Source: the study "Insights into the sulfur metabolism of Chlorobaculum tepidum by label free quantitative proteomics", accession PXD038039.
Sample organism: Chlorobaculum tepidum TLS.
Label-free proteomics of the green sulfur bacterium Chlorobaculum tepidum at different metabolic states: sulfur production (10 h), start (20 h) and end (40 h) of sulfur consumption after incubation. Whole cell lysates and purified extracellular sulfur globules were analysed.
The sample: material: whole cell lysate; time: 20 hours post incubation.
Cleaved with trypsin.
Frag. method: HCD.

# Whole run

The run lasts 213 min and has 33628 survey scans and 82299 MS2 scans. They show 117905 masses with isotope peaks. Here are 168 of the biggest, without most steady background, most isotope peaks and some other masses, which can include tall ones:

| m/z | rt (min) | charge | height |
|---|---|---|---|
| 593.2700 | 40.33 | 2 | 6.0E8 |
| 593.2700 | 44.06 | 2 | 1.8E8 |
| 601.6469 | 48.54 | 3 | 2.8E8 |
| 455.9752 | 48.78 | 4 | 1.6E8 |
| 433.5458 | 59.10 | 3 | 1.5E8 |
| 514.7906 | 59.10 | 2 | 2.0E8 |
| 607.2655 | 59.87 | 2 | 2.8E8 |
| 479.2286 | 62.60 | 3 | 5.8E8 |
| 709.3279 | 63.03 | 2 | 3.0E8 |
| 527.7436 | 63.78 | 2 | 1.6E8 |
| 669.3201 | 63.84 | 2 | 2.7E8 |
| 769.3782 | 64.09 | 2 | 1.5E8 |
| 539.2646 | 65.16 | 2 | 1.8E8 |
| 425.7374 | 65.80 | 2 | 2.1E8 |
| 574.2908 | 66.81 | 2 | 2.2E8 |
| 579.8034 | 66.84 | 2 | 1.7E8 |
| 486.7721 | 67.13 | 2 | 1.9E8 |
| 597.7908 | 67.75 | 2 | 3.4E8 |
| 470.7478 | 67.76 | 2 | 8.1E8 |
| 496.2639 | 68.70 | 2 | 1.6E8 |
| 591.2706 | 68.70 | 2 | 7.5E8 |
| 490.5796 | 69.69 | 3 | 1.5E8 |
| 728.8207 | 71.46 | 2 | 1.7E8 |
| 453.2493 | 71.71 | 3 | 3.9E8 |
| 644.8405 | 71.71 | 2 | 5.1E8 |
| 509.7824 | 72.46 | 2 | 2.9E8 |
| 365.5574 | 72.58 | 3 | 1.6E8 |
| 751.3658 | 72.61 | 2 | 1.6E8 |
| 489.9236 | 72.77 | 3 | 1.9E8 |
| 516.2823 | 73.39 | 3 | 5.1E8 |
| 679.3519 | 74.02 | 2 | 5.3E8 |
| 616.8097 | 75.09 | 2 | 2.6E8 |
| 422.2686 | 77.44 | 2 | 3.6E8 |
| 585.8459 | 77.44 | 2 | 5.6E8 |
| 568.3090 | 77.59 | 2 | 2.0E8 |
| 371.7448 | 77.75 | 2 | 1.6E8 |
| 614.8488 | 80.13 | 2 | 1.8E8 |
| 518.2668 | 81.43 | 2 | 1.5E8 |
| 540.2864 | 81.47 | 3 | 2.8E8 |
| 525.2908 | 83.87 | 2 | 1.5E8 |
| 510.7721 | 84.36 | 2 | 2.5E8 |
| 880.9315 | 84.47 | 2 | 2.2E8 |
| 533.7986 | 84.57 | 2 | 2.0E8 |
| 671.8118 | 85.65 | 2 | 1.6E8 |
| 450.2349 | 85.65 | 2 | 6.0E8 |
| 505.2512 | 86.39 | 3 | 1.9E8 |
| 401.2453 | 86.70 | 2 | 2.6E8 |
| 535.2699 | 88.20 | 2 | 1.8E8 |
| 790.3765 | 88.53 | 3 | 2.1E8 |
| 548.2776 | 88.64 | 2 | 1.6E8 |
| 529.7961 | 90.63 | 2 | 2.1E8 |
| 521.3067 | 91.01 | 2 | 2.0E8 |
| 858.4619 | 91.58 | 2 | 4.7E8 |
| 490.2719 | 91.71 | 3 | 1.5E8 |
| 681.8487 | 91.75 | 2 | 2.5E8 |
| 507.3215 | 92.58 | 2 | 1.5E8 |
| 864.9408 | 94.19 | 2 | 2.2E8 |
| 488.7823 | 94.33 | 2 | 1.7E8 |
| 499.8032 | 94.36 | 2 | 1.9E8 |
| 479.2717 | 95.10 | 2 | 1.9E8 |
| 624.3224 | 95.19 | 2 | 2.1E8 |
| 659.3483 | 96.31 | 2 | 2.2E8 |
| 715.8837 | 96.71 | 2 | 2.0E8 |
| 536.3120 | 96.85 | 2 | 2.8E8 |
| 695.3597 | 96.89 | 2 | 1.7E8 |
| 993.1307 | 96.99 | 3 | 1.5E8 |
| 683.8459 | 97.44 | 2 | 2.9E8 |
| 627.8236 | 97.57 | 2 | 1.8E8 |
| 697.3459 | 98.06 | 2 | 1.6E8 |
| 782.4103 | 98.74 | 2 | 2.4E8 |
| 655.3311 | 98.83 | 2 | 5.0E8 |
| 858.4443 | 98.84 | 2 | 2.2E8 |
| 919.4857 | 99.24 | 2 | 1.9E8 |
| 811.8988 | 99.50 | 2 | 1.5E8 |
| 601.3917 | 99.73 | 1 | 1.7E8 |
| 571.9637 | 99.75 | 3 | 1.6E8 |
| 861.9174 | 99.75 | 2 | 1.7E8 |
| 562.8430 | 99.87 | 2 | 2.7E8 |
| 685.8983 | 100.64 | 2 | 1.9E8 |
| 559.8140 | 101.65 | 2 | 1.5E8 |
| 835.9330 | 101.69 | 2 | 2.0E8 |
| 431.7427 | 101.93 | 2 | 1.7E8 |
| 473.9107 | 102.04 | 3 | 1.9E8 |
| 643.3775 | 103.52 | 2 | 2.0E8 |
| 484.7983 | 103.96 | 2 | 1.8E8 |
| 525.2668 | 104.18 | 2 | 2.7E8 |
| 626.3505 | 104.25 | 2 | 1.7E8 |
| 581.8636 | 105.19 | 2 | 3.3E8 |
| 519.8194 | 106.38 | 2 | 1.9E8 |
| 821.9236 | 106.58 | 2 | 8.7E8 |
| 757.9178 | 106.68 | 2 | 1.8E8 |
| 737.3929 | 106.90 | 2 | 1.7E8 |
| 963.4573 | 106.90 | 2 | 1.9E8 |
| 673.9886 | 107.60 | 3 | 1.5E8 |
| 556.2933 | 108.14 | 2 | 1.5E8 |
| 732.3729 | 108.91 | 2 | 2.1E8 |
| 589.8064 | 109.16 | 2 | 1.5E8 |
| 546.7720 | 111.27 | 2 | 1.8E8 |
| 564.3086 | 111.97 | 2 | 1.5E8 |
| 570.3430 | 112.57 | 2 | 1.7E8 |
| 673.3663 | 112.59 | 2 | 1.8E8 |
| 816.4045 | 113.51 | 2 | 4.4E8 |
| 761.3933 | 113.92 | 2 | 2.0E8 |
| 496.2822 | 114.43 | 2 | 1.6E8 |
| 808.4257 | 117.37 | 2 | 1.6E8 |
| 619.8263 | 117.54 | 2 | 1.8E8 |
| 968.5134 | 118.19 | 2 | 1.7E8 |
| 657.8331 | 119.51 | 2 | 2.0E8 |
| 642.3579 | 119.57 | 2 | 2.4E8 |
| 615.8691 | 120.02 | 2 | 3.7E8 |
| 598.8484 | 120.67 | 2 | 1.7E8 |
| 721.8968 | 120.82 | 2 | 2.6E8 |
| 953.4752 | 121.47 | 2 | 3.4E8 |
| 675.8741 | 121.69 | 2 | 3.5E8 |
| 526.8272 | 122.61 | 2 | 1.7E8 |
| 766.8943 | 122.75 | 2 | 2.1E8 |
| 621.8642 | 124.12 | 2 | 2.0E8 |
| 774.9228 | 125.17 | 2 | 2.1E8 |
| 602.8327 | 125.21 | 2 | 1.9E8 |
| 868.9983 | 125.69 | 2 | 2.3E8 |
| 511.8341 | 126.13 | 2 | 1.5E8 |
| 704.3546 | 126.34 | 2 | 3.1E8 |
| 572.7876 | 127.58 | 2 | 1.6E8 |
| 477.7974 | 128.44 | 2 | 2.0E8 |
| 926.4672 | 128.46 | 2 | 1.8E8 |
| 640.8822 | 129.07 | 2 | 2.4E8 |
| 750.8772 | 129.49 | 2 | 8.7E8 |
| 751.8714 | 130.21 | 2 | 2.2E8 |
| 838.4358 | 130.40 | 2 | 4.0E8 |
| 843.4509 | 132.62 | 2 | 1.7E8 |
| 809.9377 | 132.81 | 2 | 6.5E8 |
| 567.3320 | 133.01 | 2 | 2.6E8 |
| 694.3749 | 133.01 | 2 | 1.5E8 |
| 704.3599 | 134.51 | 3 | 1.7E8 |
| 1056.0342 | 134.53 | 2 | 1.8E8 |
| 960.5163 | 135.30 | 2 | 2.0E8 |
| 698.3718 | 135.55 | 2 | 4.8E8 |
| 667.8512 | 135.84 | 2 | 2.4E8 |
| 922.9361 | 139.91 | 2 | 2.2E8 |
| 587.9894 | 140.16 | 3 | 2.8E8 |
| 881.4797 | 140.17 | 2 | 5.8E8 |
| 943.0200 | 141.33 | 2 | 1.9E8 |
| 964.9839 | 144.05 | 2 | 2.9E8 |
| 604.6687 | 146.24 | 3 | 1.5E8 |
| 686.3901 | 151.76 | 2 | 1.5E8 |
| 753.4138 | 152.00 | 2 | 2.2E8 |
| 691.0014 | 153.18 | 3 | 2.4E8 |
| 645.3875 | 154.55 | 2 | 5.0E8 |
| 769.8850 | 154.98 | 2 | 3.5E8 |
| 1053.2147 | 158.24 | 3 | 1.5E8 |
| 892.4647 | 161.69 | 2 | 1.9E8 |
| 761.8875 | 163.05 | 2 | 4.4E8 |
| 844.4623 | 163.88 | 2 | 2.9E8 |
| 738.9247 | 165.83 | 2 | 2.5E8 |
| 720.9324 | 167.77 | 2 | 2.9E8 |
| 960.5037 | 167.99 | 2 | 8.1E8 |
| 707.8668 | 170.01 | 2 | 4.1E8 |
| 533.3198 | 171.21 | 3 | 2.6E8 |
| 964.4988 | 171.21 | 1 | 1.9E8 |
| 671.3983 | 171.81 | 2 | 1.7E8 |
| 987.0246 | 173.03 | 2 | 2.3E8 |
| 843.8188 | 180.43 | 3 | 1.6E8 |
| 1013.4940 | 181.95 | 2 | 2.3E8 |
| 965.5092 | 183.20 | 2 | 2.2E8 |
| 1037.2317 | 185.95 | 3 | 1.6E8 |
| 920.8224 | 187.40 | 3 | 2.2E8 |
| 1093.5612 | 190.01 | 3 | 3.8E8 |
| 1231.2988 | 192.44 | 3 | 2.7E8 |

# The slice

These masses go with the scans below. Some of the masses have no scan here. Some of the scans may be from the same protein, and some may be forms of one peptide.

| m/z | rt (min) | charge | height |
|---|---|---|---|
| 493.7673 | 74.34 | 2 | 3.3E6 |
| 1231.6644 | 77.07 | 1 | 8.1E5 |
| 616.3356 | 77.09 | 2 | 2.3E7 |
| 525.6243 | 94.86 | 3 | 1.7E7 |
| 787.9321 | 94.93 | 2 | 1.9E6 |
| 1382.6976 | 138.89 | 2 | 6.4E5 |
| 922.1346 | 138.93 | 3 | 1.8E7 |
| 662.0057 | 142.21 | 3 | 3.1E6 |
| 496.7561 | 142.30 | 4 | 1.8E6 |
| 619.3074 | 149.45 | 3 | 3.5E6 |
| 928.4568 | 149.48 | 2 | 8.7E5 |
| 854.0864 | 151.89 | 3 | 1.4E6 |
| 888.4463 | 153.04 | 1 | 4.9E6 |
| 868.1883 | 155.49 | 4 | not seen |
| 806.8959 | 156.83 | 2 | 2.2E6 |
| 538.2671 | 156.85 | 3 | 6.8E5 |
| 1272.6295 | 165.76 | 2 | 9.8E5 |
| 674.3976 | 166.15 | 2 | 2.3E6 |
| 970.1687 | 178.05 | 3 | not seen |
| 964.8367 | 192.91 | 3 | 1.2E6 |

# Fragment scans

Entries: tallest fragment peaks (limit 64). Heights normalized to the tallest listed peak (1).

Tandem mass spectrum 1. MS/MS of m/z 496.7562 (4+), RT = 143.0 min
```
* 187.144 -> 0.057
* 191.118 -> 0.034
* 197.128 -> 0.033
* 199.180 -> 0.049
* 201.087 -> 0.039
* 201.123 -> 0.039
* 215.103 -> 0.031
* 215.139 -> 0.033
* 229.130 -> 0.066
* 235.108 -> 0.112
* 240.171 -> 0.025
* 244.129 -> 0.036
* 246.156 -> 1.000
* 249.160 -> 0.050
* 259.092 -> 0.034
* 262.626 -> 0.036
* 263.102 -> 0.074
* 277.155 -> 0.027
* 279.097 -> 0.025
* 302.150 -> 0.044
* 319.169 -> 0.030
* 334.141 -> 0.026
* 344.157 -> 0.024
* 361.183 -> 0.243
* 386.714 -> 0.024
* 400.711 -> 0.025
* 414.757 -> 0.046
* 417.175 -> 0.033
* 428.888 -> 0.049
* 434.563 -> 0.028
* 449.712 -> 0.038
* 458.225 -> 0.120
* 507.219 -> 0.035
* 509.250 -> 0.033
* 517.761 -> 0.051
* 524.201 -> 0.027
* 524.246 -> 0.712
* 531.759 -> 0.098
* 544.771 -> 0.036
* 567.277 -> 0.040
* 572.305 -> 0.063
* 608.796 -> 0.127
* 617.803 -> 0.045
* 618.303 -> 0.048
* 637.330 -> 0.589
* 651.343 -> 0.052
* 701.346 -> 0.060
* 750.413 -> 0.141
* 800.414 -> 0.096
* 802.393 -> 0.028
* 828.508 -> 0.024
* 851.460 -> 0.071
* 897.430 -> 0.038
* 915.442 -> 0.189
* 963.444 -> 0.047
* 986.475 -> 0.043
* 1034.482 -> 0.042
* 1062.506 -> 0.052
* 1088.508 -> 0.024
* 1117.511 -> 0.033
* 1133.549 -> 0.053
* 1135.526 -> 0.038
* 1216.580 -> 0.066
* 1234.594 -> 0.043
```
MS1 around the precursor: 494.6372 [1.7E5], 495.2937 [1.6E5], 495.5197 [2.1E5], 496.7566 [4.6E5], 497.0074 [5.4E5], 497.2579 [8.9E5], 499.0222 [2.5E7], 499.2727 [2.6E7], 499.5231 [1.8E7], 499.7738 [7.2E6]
Labelled peaks:
internal-TL-CO: 187.144
internal-TL-H2O: 197.128
internal-AE: 201.087
internal-VD: 215.103
internal-TL: 215.139
y2-NH3+: 229.130
internal-DF-CO: 235.108
b2+: 244.129
y2+: 246.156
internal-LY-CO: 249.160
internal-EE: 259.092
y4++: 262.626
internal-DF: 263.102
internal-LY: 277.155
internal-YD: 279.097
y5++: 319.169
internal-DFA: 334.141
y3-NH3+: 344.157
y3+: 361.183
b7++: 400.711
b8-NH3++: 449.712
b8++: 458.225
y4-NH3+: 507.219
y4+: 524.246
b9++: 531.759
b10++: 567.277
b5+: 572.305
b11-H2O++: 608.796
b11++: 617.803
b11++ iso1: 618.303
y5+: 637.330
b6+: 701.346
y6+: 750.413
b7+: 800.414
y7+: 851.460
b8-H2O+: 897.430
b8+: 915.442
b9+: 1062.506
b10+: 1133.549
b11-H2O+: 1216.580
b11+: 1234.594
Putative peptide: KDKAEEVDFATLLYDAR
Certainty: 99%
Could also be: n/a
Protein: Uncharacterized protein (CT0828, Q8KE62)

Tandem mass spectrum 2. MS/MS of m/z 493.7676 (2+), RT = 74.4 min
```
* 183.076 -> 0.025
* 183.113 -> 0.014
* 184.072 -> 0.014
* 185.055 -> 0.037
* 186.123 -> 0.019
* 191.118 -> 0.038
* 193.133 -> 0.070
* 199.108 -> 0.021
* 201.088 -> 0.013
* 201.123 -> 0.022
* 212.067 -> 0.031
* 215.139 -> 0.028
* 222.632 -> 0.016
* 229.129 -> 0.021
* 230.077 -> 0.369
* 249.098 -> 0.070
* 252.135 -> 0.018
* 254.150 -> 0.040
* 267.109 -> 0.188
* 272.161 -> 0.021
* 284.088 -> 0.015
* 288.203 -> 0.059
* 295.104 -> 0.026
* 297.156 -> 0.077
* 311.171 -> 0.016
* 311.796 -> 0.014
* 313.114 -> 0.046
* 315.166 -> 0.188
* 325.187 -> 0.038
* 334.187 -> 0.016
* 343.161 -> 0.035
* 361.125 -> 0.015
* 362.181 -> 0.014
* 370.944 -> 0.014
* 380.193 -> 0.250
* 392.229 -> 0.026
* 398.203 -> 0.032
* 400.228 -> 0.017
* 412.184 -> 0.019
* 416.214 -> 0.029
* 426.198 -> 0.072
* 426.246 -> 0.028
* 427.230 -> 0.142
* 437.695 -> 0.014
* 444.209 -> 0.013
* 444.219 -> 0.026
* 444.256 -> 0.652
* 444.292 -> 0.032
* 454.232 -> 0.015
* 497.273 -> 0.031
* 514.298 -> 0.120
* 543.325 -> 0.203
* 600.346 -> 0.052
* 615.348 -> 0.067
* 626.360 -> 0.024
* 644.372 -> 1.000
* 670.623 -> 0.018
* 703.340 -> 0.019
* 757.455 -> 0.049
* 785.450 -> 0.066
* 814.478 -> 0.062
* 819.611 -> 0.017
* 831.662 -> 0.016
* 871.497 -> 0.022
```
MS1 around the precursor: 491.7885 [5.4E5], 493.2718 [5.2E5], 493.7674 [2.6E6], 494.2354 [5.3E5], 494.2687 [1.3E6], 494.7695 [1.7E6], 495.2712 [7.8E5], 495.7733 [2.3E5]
Labelled peaks:
internal-TV-H2O: 183.113
internal-PT: 199.108
internal-TV: 201.123
b3-H2O+: 212.067
internal-IT: 215.139
y2-NH3+: 229.129
b3+: 230.077
internal-GIT-H2O: 254.150
internal-GIT: 272.161
a4+: 315.166
b4+: 343.161
a5+: 416.214
b5-H2O+: 426.198
y4-H2O+: 426.246
y4-NH3+: 427.230
b5+: 444.209
y4+: 444.256
y5+: 543.325
y6-H2O+: 626.360
y6+: 644.372
y7+: 757.455
y8+: 814.478
y9+: 871.497
Putative peptide: N[Deamidated]GGITVPTAR
Certainty: 99%
Could also be: n/a
Protein: Uncharacterized protein (CT0828, Q8KE62)

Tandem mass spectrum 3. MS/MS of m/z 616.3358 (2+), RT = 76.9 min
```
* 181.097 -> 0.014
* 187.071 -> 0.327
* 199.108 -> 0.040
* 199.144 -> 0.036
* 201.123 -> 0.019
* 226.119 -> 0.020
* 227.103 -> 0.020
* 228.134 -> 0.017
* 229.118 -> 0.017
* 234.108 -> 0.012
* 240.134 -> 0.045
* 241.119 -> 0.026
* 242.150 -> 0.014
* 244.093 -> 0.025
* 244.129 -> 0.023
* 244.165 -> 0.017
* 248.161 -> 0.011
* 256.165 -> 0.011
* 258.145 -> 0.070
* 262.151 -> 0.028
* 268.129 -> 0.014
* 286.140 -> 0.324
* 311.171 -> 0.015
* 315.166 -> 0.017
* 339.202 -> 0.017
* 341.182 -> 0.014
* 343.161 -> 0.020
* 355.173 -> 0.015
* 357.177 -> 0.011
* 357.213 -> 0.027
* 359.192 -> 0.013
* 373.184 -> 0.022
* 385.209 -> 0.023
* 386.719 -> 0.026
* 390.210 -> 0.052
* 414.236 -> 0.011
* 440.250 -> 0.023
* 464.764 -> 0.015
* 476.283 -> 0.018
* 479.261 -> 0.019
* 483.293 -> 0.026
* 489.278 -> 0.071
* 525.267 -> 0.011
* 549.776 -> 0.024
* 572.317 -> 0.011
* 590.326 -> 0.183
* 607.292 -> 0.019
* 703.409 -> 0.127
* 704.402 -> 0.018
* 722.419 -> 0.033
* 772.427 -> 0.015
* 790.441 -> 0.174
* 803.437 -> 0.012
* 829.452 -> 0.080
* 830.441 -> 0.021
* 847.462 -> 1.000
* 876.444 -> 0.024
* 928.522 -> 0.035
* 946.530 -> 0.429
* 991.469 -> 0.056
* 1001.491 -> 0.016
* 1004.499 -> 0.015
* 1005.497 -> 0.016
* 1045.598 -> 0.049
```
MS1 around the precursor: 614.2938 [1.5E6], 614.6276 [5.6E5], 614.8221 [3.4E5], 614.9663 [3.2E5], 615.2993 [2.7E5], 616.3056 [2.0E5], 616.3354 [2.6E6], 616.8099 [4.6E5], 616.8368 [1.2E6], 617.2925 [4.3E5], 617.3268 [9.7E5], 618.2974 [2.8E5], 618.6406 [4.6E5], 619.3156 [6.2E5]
Labelled peaks:
b2+: 187.071
internal-VV: 199.144
internal-SL: 201.123
internal-VGS-H2O: 226.119
internal-VQ: 228.134
internal-EV: 229.118
internal-VGS: 244.129
internal-VVG: 256.165
a3+: 258.145
y2+: 262.151
b3-H2O+: 268.129
b3+: 286.140
internal-VQS: 315.166
a4+: 357.213
internal-GSLT: 359.192
y3-NH3+: 373.184
b4+: 385.209
y7-H2O++: 386.719
y3+: 390.210
y9-H2O++: 464.764
y4+: 489.278
y5-H2O+: 572.317
y5+: 590.326
y6+: 703.409
y7-H2O+: 772.427
y7+: 790.441
y8-H2O+: 829.452
y8-NH3+: 830.441
y8+: 847.462
y9-H2O+: 928.522
y9+: 946.530
y10+: 1045.598
Putative peptide: GEVVGSLTVQSR
Certainty: 99%
Could also be: n/a
Protein: Uncharacterized protein (CT0828, Q8KE62)
Probable second peptide in the scan: LQDGDIDISTR/2 at m/z 616.81, with b2+ 242.150, b3+ 357.177, y4+ 476.283, y8+ 876.444, y9+ 991.469

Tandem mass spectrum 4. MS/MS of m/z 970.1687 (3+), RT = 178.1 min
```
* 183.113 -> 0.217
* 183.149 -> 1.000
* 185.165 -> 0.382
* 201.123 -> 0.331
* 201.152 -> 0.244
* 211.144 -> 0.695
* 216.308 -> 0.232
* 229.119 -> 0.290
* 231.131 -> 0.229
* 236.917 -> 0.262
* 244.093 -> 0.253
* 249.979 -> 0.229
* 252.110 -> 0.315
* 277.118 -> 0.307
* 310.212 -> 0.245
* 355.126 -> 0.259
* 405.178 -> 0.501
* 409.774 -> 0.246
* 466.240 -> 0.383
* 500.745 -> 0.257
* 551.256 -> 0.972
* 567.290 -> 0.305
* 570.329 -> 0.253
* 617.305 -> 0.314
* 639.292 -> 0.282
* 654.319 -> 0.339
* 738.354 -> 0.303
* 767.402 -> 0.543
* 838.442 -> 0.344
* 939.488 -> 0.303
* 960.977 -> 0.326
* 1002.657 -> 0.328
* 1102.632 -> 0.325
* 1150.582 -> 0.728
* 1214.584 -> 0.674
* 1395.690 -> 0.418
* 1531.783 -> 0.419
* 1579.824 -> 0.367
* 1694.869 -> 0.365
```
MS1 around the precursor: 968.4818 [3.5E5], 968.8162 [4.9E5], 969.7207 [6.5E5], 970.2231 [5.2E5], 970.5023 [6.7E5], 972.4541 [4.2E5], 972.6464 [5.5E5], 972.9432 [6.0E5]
Labelled peaks:
y4+: 466.240
y5+: 567.290
y6+: 654.319
y7+: 767.402
y8+: 838.442
y9+: 939.488
y12-CH4SO+: 1150.582
y12+: 1214.584
y16-CH4SO+: 1531.783
Putative peptide: ASGM[Oxidation]TVAPLVSGLINGPLGAM[Oxidation]TALSTGFSR
Certainty: 60%
Could also be: n/a
Protein: Uncharacterized protein (CT0828, Q8KE62), if the peptide is right

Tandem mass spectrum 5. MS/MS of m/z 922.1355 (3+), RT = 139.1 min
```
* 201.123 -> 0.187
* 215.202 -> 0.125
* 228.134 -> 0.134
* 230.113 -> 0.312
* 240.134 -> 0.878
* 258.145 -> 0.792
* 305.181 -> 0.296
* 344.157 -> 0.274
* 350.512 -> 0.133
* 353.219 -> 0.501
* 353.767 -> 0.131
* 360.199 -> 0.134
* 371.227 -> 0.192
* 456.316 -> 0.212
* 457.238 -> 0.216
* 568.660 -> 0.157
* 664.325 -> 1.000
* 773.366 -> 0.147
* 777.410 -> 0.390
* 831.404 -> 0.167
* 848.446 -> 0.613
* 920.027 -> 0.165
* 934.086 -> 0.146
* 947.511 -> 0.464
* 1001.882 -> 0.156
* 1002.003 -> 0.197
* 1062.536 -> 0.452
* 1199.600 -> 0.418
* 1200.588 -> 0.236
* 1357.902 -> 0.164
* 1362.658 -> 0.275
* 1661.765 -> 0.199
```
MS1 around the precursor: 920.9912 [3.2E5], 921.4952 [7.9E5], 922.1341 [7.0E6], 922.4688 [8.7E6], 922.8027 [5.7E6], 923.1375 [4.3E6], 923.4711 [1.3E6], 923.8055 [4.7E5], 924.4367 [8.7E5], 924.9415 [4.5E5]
Labelled peaks:
internal-LS: 201.123
internal-NL: 228.134
internal-TQ: 230.113
b3-H2O+: 240.134
b3+: 258.145
y3+: 305.181
internal-TQN: 344.157
b4-H2O+: 353.219
b4+: 371.227
internal-LTQN: 457.238
y7+: 664.325
y8+: 777.410
y16++: 831.404
y9+: 848.446
y10+: 947.511
y11+: 1062.536
y12+: 1199.600
y13+: 1362.658
y16+: 1661.765
Putative peptide: GLSLLTQNLYNANYHDVAIGSSQGTK
Certainty: 90%
Could also be: n/a
Protein: Uncharacterized protein (CT0828, Q8KE62)

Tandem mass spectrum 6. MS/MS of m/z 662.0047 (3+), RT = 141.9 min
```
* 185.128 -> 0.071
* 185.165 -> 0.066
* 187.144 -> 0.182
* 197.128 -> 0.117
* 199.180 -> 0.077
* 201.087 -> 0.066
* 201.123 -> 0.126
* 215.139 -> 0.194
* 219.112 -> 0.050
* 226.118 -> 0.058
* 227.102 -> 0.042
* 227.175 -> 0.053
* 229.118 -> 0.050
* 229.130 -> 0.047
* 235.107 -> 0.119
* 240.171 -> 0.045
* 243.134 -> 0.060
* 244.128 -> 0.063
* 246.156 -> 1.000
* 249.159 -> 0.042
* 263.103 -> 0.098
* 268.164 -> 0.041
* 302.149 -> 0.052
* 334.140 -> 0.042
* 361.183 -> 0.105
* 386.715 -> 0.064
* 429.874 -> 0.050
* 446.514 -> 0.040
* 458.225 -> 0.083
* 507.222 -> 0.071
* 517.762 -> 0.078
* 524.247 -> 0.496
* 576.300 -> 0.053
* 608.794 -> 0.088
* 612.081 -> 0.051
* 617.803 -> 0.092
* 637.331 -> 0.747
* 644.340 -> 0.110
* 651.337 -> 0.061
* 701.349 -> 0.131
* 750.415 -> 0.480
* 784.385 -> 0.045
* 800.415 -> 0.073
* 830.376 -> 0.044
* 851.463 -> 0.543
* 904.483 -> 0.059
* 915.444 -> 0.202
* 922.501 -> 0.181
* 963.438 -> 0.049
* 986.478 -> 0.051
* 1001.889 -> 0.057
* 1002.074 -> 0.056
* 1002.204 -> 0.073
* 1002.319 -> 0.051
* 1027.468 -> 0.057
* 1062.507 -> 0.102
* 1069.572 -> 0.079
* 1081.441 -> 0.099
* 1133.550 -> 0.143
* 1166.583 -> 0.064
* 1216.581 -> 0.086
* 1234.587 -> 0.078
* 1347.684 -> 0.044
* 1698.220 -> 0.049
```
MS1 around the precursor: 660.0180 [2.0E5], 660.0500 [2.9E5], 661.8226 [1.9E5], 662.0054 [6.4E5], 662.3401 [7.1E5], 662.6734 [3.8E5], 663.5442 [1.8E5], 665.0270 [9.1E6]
Same neutral mass as scan 1, in a different charge state. Shared peaks include scan 1's b11+, b11++, y2+, y3+, y4+, y5+, y6+ and y7+.
Labelled peaks:
internal-TL-CO: 187.144
internal-TL-H2O: 197.128
internal-LL-CO: 199.180
internal-AE: 201.087
internal-EV-CO: 201.123
internal-TL: 215.139
internal-FA: 219.112
b2-H2O+: 226.118
b2-NH3+: 227.102
internal-LL: 227.175
internal-EV: 229.118
y2-NH3+: 229.130
internal-DF-CO: 235.107
b2+: 244.128
y2+: 246.156
internal-DF: 263.103
internal-DFA: 334.140
y3+: 361.183
b8++: 458.225
y4-NH3+: 507.222
y4+: 524.247
b11-H2O++: 608.794
b11++: 617.803
y5+: 637.331
b6+: 701.349
y6+: 750.415
b7+: 800.415
y7+: 851.463
y8-H2O+: 904.483
b8+: 915.444
y8+: 922.501
b9+: 1062.507
y9+: 1069.572
b10+: 1133.550
y10-H2O+: 1166.583
b11-H2O+: 1216.581
b11+: 1234.587
b12+: 1347.684
Putative peptide: KDKAEEVDFATLLYDAR
Certainty: 99%
Could also be: n/a
Protein: Uncharacterized protein (CT0828, Q8KE62)

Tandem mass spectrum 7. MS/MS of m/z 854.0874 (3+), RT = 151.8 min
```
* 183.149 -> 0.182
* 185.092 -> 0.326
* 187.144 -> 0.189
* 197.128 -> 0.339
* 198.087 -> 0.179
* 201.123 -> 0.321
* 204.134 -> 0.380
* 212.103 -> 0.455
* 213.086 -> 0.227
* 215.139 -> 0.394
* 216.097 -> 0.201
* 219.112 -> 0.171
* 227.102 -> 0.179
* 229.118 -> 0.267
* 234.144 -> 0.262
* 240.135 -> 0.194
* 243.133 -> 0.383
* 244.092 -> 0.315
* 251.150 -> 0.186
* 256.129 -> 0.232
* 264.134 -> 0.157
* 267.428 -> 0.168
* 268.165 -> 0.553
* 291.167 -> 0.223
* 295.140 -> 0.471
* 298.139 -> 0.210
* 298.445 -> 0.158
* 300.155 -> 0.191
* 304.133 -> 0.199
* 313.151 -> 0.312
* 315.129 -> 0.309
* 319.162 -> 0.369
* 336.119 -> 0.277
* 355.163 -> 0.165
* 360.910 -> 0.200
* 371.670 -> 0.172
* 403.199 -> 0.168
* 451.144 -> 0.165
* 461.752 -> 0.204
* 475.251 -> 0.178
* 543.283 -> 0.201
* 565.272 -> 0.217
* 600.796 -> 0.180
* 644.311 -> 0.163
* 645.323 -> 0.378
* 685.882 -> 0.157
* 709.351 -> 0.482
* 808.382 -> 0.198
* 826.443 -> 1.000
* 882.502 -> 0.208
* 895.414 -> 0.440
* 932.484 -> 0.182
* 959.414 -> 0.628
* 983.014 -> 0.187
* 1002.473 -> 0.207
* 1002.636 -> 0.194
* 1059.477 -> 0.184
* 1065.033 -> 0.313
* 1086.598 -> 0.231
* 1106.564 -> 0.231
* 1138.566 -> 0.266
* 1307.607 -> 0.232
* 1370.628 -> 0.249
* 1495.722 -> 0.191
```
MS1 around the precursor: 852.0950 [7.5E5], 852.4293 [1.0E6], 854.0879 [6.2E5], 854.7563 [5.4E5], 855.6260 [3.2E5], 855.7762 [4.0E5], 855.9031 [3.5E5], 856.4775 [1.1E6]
Labelled peaks:
a2+: 201.123
y2+: 204.134
b2+: 229.118
y3+: 319.162
y7++: 355.163
y5+: 475.251
y7-CH4SO+: 645.323
y8-CH4SO+: 808.382
y9-CH4SO+: 895.414
y9+: 959.414
y13+: 1370.628
Putative peptide: LDGYDVTLLTVPNTVSYSM[Oxidation]GVDGK
Certainty: 90%
Could also be: n/a
Protein: Uncharacterized protein (CT0828, Q8KE62)

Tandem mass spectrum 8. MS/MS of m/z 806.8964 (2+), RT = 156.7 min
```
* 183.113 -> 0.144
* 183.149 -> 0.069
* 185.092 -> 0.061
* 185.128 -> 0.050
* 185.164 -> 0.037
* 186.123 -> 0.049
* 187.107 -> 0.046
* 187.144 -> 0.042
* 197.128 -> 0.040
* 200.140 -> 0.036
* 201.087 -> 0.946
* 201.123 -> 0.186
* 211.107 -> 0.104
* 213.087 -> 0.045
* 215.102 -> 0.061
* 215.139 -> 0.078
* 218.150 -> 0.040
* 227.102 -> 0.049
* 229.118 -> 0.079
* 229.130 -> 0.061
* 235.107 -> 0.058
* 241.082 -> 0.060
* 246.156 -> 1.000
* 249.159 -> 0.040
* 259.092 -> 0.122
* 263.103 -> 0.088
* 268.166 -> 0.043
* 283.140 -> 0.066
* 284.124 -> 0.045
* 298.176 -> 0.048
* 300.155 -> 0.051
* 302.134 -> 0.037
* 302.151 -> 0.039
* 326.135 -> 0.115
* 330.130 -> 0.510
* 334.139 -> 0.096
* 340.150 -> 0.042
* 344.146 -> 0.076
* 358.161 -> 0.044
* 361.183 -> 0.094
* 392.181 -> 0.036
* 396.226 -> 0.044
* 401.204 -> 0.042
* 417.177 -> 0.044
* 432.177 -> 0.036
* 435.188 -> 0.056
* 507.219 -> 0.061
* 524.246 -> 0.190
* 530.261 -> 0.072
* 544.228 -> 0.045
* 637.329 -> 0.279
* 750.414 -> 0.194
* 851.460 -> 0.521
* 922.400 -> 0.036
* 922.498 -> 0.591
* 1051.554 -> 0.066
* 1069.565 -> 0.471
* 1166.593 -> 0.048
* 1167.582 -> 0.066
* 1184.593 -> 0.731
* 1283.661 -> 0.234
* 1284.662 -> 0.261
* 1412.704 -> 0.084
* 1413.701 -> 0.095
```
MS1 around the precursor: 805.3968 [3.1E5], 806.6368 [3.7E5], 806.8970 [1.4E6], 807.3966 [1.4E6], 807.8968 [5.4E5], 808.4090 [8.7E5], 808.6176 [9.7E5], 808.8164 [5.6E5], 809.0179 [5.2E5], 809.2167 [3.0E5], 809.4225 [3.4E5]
Compared with scan 6, the neutral mass is about 371.21 Da lighter. Shared peaks include scan 6's y2+, y3+, y4+, y5+, y6+, y7+, y8+ and y9+. Shifted by that mass: scan 6's b6+ to 330.130 (b3+ here), b8+ to 544.228 (b5+ here).
Labelled peaks:
internal-VD-CO: 187.107
internal-TL-CO: 187.144
internal-TL-H2O: 197.128
b2+: 201.087
internal-EV-CO: 201.123
internal-EV-H2O: 211.107
internal-VD: 215.102
internal-TL: 215.139
internal-EV: 229.118
y2-NH3+: 229.130
internal-DF-CO: 235.107
internal-EE-H2O: 241.082
y2+: 246.156
internal-EE: 259.092
internal-DF: 263.103
a3+: 302.134
internal-EVD-H2O: 326.135
b3+: 330.130
internal-DFA: 334.139
internal-EEV-H2O: 340.150
internal-EVD: 344.146
internal-EEV: 358.161
y3+: 361.183
internal-LYD: 392.181
internal-DFAT: 435.188
y4-NH3+: 507.219
y4+: 524.246
b5+: 544.228
y5+: 637.329
y6+: 750.414
y7+: 851.460
y8+: 922.498
y9-H2O+: 1051.554
y9+: 1069.565
y10-H2O+: 1166.593
y10+: 1184.593
y11+: 1283.661
y11+ iso1: 1284.662
y12+: 1412.704
y12+ iso1: 1413.701
Putative peptide: AEEVDFATLLYDAR
Certainty: 99%
Could also be: n/a
Protein: Uncharacterized protein (CT0828, Q8KE62)

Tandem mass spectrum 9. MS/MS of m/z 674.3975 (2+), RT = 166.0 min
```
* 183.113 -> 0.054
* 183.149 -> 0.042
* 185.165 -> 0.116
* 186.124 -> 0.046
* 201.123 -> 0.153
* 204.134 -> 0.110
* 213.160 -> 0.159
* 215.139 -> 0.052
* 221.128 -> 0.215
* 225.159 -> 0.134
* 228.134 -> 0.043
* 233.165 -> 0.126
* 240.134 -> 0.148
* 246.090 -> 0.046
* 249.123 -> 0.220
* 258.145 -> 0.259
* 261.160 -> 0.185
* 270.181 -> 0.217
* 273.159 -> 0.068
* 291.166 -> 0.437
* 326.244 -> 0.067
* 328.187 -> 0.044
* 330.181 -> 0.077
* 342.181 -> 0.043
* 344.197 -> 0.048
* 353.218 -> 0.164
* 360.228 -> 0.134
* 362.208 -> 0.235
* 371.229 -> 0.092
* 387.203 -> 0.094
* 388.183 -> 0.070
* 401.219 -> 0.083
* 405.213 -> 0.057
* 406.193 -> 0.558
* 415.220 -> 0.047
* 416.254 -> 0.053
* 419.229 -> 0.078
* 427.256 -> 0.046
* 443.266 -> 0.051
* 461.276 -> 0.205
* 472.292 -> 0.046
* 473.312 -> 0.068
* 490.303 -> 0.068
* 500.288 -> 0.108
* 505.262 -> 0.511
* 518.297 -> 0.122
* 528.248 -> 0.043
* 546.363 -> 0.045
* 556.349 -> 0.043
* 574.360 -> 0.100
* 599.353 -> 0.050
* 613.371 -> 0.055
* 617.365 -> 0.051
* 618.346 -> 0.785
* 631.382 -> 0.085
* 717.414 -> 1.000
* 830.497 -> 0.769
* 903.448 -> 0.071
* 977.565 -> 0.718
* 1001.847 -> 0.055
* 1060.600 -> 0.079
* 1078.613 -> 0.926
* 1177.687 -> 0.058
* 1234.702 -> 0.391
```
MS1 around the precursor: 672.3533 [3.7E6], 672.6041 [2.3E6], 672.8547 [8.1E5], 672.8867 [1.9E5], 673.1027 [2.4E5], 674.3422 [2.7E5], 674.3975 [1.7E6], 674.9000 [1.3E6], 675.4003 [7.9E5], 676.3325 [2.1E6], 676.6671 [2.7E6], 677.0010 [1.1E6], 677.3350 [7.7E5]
Labelled peaks:
internal-VT-H2O: 183.113
internal-LV-CO: 185.165
y2-H2O+: 186.124
internal-VT: 201.123
y2+: 204.134
internal-LV: 213.160
internal-TF-CO: 221.128
internal-FL-CO: 233.165
internal-GVT-H2O: 240.134
internal-TF: 249.123
internal-GVT: 258.145
internal-FL: 261.160
b3+: 270.181
y3-H2O+: 273.159
y3+: 291.166
internal-LVL: 326.244
internal-LVD: 328.187
internal-TFL-H2O: 344.197
b4-H2O+: 353.218
internal-FLV: 360.228
internal-TFL: 362.208
b4+: 371.229
y4-H2O+: 388.183
internal-GVTF: 405.213
y4+: 406.193
internal-LVDS: 415.220
internal-VLVD: 427.256
internal-VTFL: 461.276
internal-FLVL: 473.312
a5+: 490.303
b5-H2O+: 500.288
y5+: 505.262
b5+: 518.297
b6-H2O+: 613.371
y6+: 618.346
b6+: 631.382
y7+: 717.414
y8+: 830.497
y9+: 977.565
y10-H2O+: 1060.600
y10+: 1078.613
y11+: 1177.687
y12+: 1234.702
Putative peptide: IGVTFLVLVDSGK
Certainty: 99%
Could also be: n/a
Protein: Uncharacterized protein (CT0828, Q8KE62)

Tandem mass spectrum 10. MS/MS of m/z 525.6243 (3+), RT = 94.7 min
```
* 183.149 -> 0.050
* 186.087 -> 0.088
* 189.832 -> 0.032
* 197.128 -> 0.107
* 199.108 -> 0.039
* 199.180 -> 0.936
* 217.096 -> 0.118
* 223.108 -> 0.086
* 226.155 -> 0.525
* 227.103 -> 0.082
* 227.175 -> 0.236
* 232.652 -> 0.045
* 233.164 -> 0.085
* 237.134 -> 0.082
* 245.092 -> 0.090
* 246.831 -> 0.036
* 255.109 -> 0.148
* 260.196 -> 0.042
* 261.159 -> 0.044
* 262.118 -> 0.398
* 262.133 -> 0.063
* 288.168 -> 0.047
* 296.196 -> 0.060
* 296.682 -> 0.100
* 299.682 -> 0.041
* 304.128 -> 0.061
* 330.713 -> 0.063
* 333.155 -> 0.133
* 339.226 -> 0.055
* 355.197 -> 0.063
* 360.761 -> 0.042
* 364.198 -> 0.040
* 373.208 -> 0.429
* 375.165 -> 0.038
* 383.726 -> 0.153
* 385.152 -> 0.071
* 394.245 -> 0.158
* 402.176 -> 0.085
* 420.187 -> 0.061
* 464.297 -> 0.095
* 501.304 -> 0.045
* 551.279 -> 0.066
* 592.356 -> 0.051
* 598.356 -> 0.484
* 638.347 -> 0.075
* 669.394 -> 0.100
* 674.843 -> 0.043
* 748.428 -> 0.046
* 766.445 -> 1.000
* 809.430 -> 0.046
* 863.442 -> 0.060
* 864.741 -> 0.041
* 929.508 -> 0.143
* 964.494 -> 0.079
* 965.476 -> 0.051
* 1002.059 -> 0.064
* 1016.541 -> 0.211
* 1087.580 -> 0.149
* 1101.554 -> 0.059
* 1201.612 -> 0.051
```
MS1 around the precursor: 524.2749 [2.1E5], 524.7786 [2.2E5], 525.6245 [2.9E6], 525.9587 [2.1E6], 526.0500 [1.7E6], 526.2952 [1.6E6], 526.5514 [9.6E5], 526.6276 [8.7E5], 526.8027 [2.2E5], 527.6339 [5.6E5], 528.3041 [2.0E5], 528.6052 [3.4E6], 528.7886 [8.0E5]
Labelled peaks:
internal-NA: 186.087
internal-PE-CO: 199.108
a2+: 199.180
internal-PK: 226.155
internal-PE: 227.103
b2+: 227.175
internal-IF-CO: 233.164
internal-IF: 261.159
internal-FN: 262.118
y5++: 299.682
internal-FNA: 333.155
y3-H2O+: 355.197
y3+: 373.208
y7++: 383.726
internal-PAPK: 394.245
internal-FNAS: 420.187
y4+: 501.304
y5+: 598.356
y6+: 669.394
y12++: 674.843
y7-H2O+: 748.428
y7+: 766.445
y8+: 929.508
y9+: 1016.541
y10+: 1087.580
y11+: 1201.612
Putative peptide: IIFNASYPAPKPEK
Certainty: 99%
Could also be: n/a
Protein: Uncharacterized protein (CT0828, Q8KE62)
Probable second peptide in the scan: KVVHQIPVVHTSESGAATLK/4 at m/z 526.05, with y2+ 260.196, b4+ 464.297, b5+ 592.356, y9+ 863.442, y10+ 964.494, y11+ 1101.554

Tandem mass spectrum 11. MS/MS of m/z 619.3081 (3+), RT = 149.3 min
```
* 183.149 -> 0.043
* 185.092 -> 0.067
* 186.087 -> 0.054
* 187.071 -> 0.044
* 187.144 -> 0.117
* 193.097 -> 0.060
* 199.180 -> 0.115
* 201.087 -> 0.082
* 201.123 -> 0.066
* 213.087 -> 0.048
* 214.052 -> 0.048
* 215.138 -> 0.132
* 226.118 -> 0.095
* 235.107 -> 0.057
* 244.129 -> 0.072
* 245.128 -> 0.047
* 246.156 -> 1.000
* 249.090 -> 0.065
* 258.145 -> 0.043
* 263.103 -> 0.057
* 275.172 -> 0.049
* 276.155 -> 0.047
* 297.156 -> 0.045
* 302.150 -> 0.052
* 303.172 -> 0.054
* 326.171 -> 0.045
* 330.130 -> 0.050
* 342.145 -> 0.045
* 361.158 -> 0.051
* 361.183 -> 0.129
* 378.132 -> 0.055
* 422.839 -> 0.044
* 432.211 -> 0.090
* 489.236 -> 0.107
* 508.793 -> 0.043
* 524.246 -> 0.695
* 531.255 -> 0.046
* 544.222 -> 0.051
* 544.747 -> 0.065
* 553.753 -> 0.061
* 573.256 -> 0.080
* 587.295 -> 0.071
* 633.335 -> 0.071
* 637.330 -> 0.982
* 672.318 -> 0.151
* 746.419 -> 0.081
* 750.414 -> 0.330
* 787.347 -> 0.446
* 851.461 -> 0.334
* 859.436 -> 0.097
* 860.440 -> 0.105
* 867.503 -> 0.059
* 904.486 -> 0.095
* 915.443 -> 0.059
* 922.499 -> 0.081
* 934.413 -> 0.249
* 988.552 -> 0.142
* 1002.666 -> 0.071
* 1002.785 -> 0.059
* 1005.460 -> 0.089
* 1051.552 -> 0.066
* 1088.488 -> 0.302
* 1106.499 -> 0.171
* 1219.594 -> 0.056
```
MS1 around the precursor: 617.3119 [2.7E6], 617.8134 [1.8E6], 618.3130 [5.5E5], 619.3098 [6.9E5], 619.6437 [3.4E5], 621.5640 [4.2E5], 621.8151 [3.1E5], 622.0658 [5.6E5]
Against scan 6, the neutral mass is about 128.09 Da lighter. Recurring here: that scan's y2+, y3+, y4+, y5+, y6+, y7+ and y8+. Moved by the same mass: that scan's b6+ to 573.256 (b5+ here), b7+ to 672.318 (b6+ here), b8+ to 787.347 (b7+ here), b9+ to 934.413 (b8+ here), b10+ to 1005.460 (b9+ here).
Labelled peaks:
internal-DA: 187.071
internal-TL-CO: 187.144
internal-AE: 201.087
internal-TL: 215.138
b2-H2O+: 226.118
internal-DF-CO: 235.107
b2+: 244.129
y2+: 246.156
internal-DF: 263.103
b3-H2O+: 297.156
internal-AEE: 330.130
y3+: 361.183
y4+: 524.246
b10-H2O++: 544.747
b10++: 553.753
b5+: 573.256
y11-H2O++: 633.335
y5+: 637.330
b6+: 672.318
y6+: 750.414
b7+: 787.347
y7+: 851.461
y8-H2O+: 904.486
y8+: 922.499
b8+: 934.413
b9+: 1005.460
y9-H2O+: 1051.552
b10-H2O+: 1088.488
b10+: 1106.499
b11+: 1219.594
Putative peptide: DKAEEVDFATLLYDAR
Certainty: 99%
Could also be: n/a
Protein: Uncharacterized protein (CT0828, Q8KE62)

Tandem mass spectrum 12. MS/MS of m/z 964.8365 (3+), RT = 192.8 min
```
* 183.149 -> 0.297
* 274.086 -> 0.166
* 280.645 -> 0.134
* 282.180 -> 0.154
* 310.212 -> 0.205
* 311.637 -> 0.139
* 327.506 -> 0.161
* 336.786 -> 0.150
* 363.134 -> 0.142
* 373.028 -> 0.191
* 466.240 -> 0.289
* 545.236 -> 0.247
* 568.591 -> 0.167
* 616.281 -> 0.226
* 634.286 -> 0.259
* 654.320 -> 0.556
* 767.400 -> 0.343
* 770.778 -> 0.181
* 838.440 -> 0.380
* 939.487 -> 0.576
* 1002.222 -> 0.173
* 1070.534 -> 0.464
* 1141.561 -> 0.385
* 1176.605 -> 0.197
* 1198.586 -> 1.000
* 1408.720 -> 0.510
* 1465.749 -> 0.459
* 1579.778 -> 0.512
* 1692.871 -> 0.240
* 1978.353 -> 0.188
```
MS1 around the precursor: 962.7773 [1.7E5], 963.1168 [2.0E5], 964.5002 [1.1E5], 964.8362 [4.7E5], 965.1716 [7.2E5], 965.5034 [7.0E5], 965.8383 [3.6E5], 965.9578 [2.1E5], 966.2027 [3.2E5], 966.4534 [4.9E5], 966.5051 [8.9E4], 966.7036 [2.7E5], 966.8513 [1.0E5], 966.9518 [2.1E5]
Labelled peaks:
internal-APL: 282.180
internal-PLV: 310.212
b4+: 363.134
y4+: 466.240
b6-H2O+: 545.236
b7-H2O+: 616.281
b7+: 634.286
y6+: 654.320
y7+: 767.400
y8+: 838.440
y9+: 939.487
y10+: 1070.534
y11+: 1141.561
y12+: 1198.586
y14+: 1408.720
y15+: 1465.749
y16+: 1579.778
y17+: 1692.871
Putative peptide: ASGM[Oxidation]TVAPLVSGLINGPLGAMTALSTGFSR
Certainty: 90%
Could also be: n/a
Protein: Uncharacterized protein (CT0828, Q8KE62)

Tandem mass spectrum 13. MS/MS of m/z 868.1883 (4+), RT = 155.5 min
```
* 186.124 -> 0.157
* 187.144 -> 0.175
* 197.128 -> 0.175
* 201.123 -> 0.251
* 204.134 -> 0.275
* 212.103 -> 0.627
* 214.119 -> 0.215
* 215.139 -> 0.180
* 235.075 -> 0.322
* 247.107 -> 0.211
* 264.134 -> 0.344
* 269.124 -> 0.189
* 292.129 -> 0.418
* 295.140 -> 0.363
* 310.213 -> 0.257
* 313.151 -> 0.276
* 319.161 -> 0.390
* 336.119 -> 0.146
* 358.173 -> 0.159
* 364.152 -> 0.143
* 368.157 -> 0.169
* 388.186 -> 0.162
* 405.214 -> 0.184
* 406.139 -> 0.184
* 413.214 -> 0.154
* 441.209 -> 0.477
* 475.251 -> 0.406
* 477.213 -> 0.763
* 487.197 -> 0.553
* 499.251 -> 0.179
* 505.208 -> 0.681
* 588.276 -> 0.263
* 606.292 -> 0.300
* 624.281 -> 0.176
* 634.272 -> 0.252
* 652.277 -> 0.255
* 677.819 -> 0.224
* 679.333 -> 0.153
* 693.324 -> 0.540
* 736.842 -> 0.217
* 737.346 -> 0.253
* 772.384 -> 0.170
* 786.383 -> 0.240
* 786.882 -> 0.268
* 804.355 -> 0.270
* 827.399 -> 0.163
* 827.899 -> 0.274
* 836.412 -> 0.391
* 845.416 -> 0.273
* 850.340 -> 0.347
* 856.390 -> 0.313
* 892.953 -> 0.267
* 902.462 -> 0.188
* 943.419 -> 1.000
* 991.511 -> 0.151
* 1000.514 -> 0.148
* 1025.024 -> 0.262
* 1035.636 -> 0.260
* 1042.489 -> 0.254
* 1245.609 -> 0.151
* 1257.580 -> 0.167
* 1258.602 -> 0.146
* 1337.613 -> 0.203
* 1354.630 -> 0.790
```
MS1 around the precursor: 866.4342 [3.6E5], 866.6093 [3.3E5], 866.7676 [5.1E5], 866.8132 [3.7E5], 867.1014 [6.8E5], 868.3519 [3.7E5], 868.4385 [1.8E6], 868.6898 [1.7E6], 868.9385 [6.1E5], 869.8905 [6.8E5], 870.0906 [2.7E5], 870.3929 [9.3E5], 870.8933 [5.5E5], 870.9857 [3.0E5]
Relative to scan 7, the neutral mass is about 909.48 Da heavier. Recurring here: scan 7's y2+, y3+ and y5+.
Labelled peaks:
y2-H2O+: 186.124
internal-TL-CO: 187.144
internal-VP: 197.128
internal-VT: 201.123
y2+: 204.134
internal-PN: 212.103
internal-TL: 215.139
a2+: 264.134
b2+: 292.129
y6-NH3++: 295.140
internal-PNT: 313.151
y3+: 319.161
internal-DGY: 336.119
b3-NH3+: 388.186
b3+: 405.214
y5+: 475.251
internal-PNTVS: 499.251
y6-H2O+: 588.276
y6+: 606.292
y13++: 677.819
b12-NH3++: 679.333
y7+: 693.324
b13-NH3++: 736.842
b13-NH3++ iso1: 737.346
b14-NH3++: 786.383
b14-NH3++ iso1: 786.882
b15-H2O++: 836.412
b15++: 845.416
y8+: 856.390
b16-H2O++: 892.953
y9+: 943.419
b18-NH3++: 1000.514
y10+: 1042.489
y12+: 1257.580
y13-NH3+: 1337.613
y13+: 1354.630
Putative peptide: QYIAANHKLDGYDVTLLTVPNTVSYSMGVDGK
Certainty: 90%
Could also be: n/a
Protein: Uncharacterized protein (CT0828, Q8KE62)

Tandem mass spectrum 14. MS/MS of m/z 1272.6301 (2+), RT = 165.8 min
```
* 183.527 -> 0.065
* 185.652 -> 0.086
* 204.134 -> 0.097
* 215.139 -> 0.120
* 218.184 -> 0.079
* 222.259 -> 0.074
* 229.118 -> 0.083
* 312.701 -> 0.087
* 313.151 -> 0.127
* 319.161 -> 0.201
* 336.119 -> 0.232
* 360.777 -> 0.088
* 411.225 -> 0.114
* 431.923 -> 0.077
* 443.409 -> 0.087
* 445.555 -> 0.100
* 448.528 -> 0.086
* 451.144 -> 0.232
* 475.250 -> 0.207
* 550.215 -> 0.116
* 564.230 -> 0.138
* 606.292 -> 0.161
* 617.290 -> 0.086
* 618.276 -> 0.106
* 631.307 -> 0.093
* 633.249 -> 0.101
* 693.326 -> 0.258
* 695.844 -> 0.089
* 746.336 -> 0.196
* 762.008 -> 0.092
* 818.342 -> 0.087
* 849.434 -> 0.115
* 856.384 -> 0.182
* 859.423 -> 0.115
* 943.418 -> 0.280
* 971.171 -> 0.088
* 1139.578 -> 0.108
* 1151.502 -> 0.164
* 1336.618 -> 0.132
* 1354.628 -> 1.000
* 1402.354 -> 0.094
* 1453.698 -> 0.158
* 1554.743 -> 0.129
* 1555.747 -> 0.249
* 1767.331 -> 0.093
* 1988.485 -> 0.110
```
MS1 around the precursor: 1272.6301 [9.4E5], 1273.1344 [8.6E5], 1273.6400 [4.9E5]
Compared with scan 7, this peptide measures about 15.99 Da lighter. The peaks in common include scan 7's b2+, y2+, y3+ and y5+. Shifted by that mass: that scan's y9+ to 943.418, y13+ to 1354.628.
Labelled peaks:
y2+: 204.134
internal-TL: 215.139
b2+: 229.118
internal-PNT: 313.151
y3+: 319.161
internal-DGY: 336.119
internal-DGYD: 451.144
y5+: 475.250
b5+: 564.230
y6+: 606.292
y7+: 693.326
b7-H2O+: 746.336
y8+: 856.384
b8-H2O+: 859.423
y9+: 943.418
y13-H2O+: 1336.618
y13+: 1354.628
y14+: 1453.698
y15+: 1554.743
Putative peptide: LDGYDVTLLTVPNTVSYSMGVDGK
Certainty: 99%
Could also be: n/a
Protein: Uncharacterized protein (CT0828, Q8KE62)

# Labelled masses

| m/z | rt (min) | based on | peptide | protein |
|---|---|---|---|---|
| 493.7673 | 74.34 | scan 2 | N[Deamidated]GGITVPTAR | Uncharacterized protein (Q8KE62) |
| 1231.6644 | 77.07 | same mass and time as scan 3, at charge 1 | GEVVGSLTVQSR | Uncharacterized protein (Q8KE62) |
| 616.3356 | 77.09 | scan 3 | GEVVGSLTVQSR | Uncharacterized protein (Q8KE62) |
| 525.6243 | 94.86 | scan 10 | IIFNASYPAPKPEK | Uncharacterized protein (Q8KE62) |
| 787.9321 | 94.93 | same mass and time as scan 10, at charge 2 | IIFNASYPAPKPEK | Uncharacterized protein (Q8KE62) |
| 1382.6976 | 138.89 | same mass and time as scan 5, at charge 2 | GLSLLTQNLYNANYHDVAIGSSQGTK | Uncharacterized protein (Q8KE62) |
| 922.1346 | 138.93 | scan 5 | GLSLLTQNLYNANYHDVAIGSSQGTK | Uncharacterized protein (Q8KE62) |
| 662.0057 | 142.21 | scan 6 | KDKAEEVDFATLLYDAR | Uncharacterized protein (Q8KE62) |
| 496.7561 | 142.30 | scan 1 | KDKAEEVDFATLLYDAR | Uncharacterized protein (Q8KE62) |
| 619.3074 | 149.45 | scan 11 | DKAEEVDFATLLYDAR | Uncharacterized protein (Q8KE62) |
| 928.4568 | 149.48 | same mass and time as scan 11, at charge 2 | DKAEEVDFATLLYDAR | Uncharacterized protein (Q8KE62) |
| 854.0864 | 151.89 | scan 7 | LDGYDVTLLTVPNTVSYSM[Oxidation]GVDGK | Uncharacterized protein (Q8KE62) |
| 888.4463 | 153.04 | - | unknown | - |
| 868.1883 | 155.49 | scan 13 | QYIAANHKLDGYDVTLLTVPNTVSYSMGVDGK | Uncharacterized protein (Q8KE62) |
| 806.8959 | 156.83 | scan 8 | AEEVDFATLLYDAR | Uncharacterized protein (Q8KE62) |
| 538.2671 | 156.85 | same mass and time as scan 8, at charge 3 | AEEVDFATLLYDAR | Uncharacterized protein (Q8KE62) |
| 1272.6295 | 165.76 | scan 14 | LDGYDVTLLTVPNTVSYSMGVDGK | Uncharacterized protein (Q8KE62) |
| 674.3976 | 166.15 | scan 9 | IGVTFLVLVDSGK | Uncharacterized protein (Q8KE62) |
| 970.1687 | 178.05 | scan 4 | ASGM[Oxidation]TVAPLVSGLINGPLGAM[Oxidation]TALSTGFSR (uncertain) | Uncharacterized protein (Q8KE62), if the peptide is right |
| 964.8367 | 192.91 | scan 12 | ASGM[Oxidation]TVAPLVSGLINGPLGAMTALSTGFSR | Uncharacterized protein (Q8KE62) |

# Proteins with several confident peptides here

- Scans 1, 2, 3, 5, 6, 7, 8, 9, 10, 11, 12, 13 and 14: 11 peptides of Uncharacterized protein (CT0828, Q8KE62). These scans cover residues 130-169 and 184-297 of its 337 residues. Scan 4 may belong here too.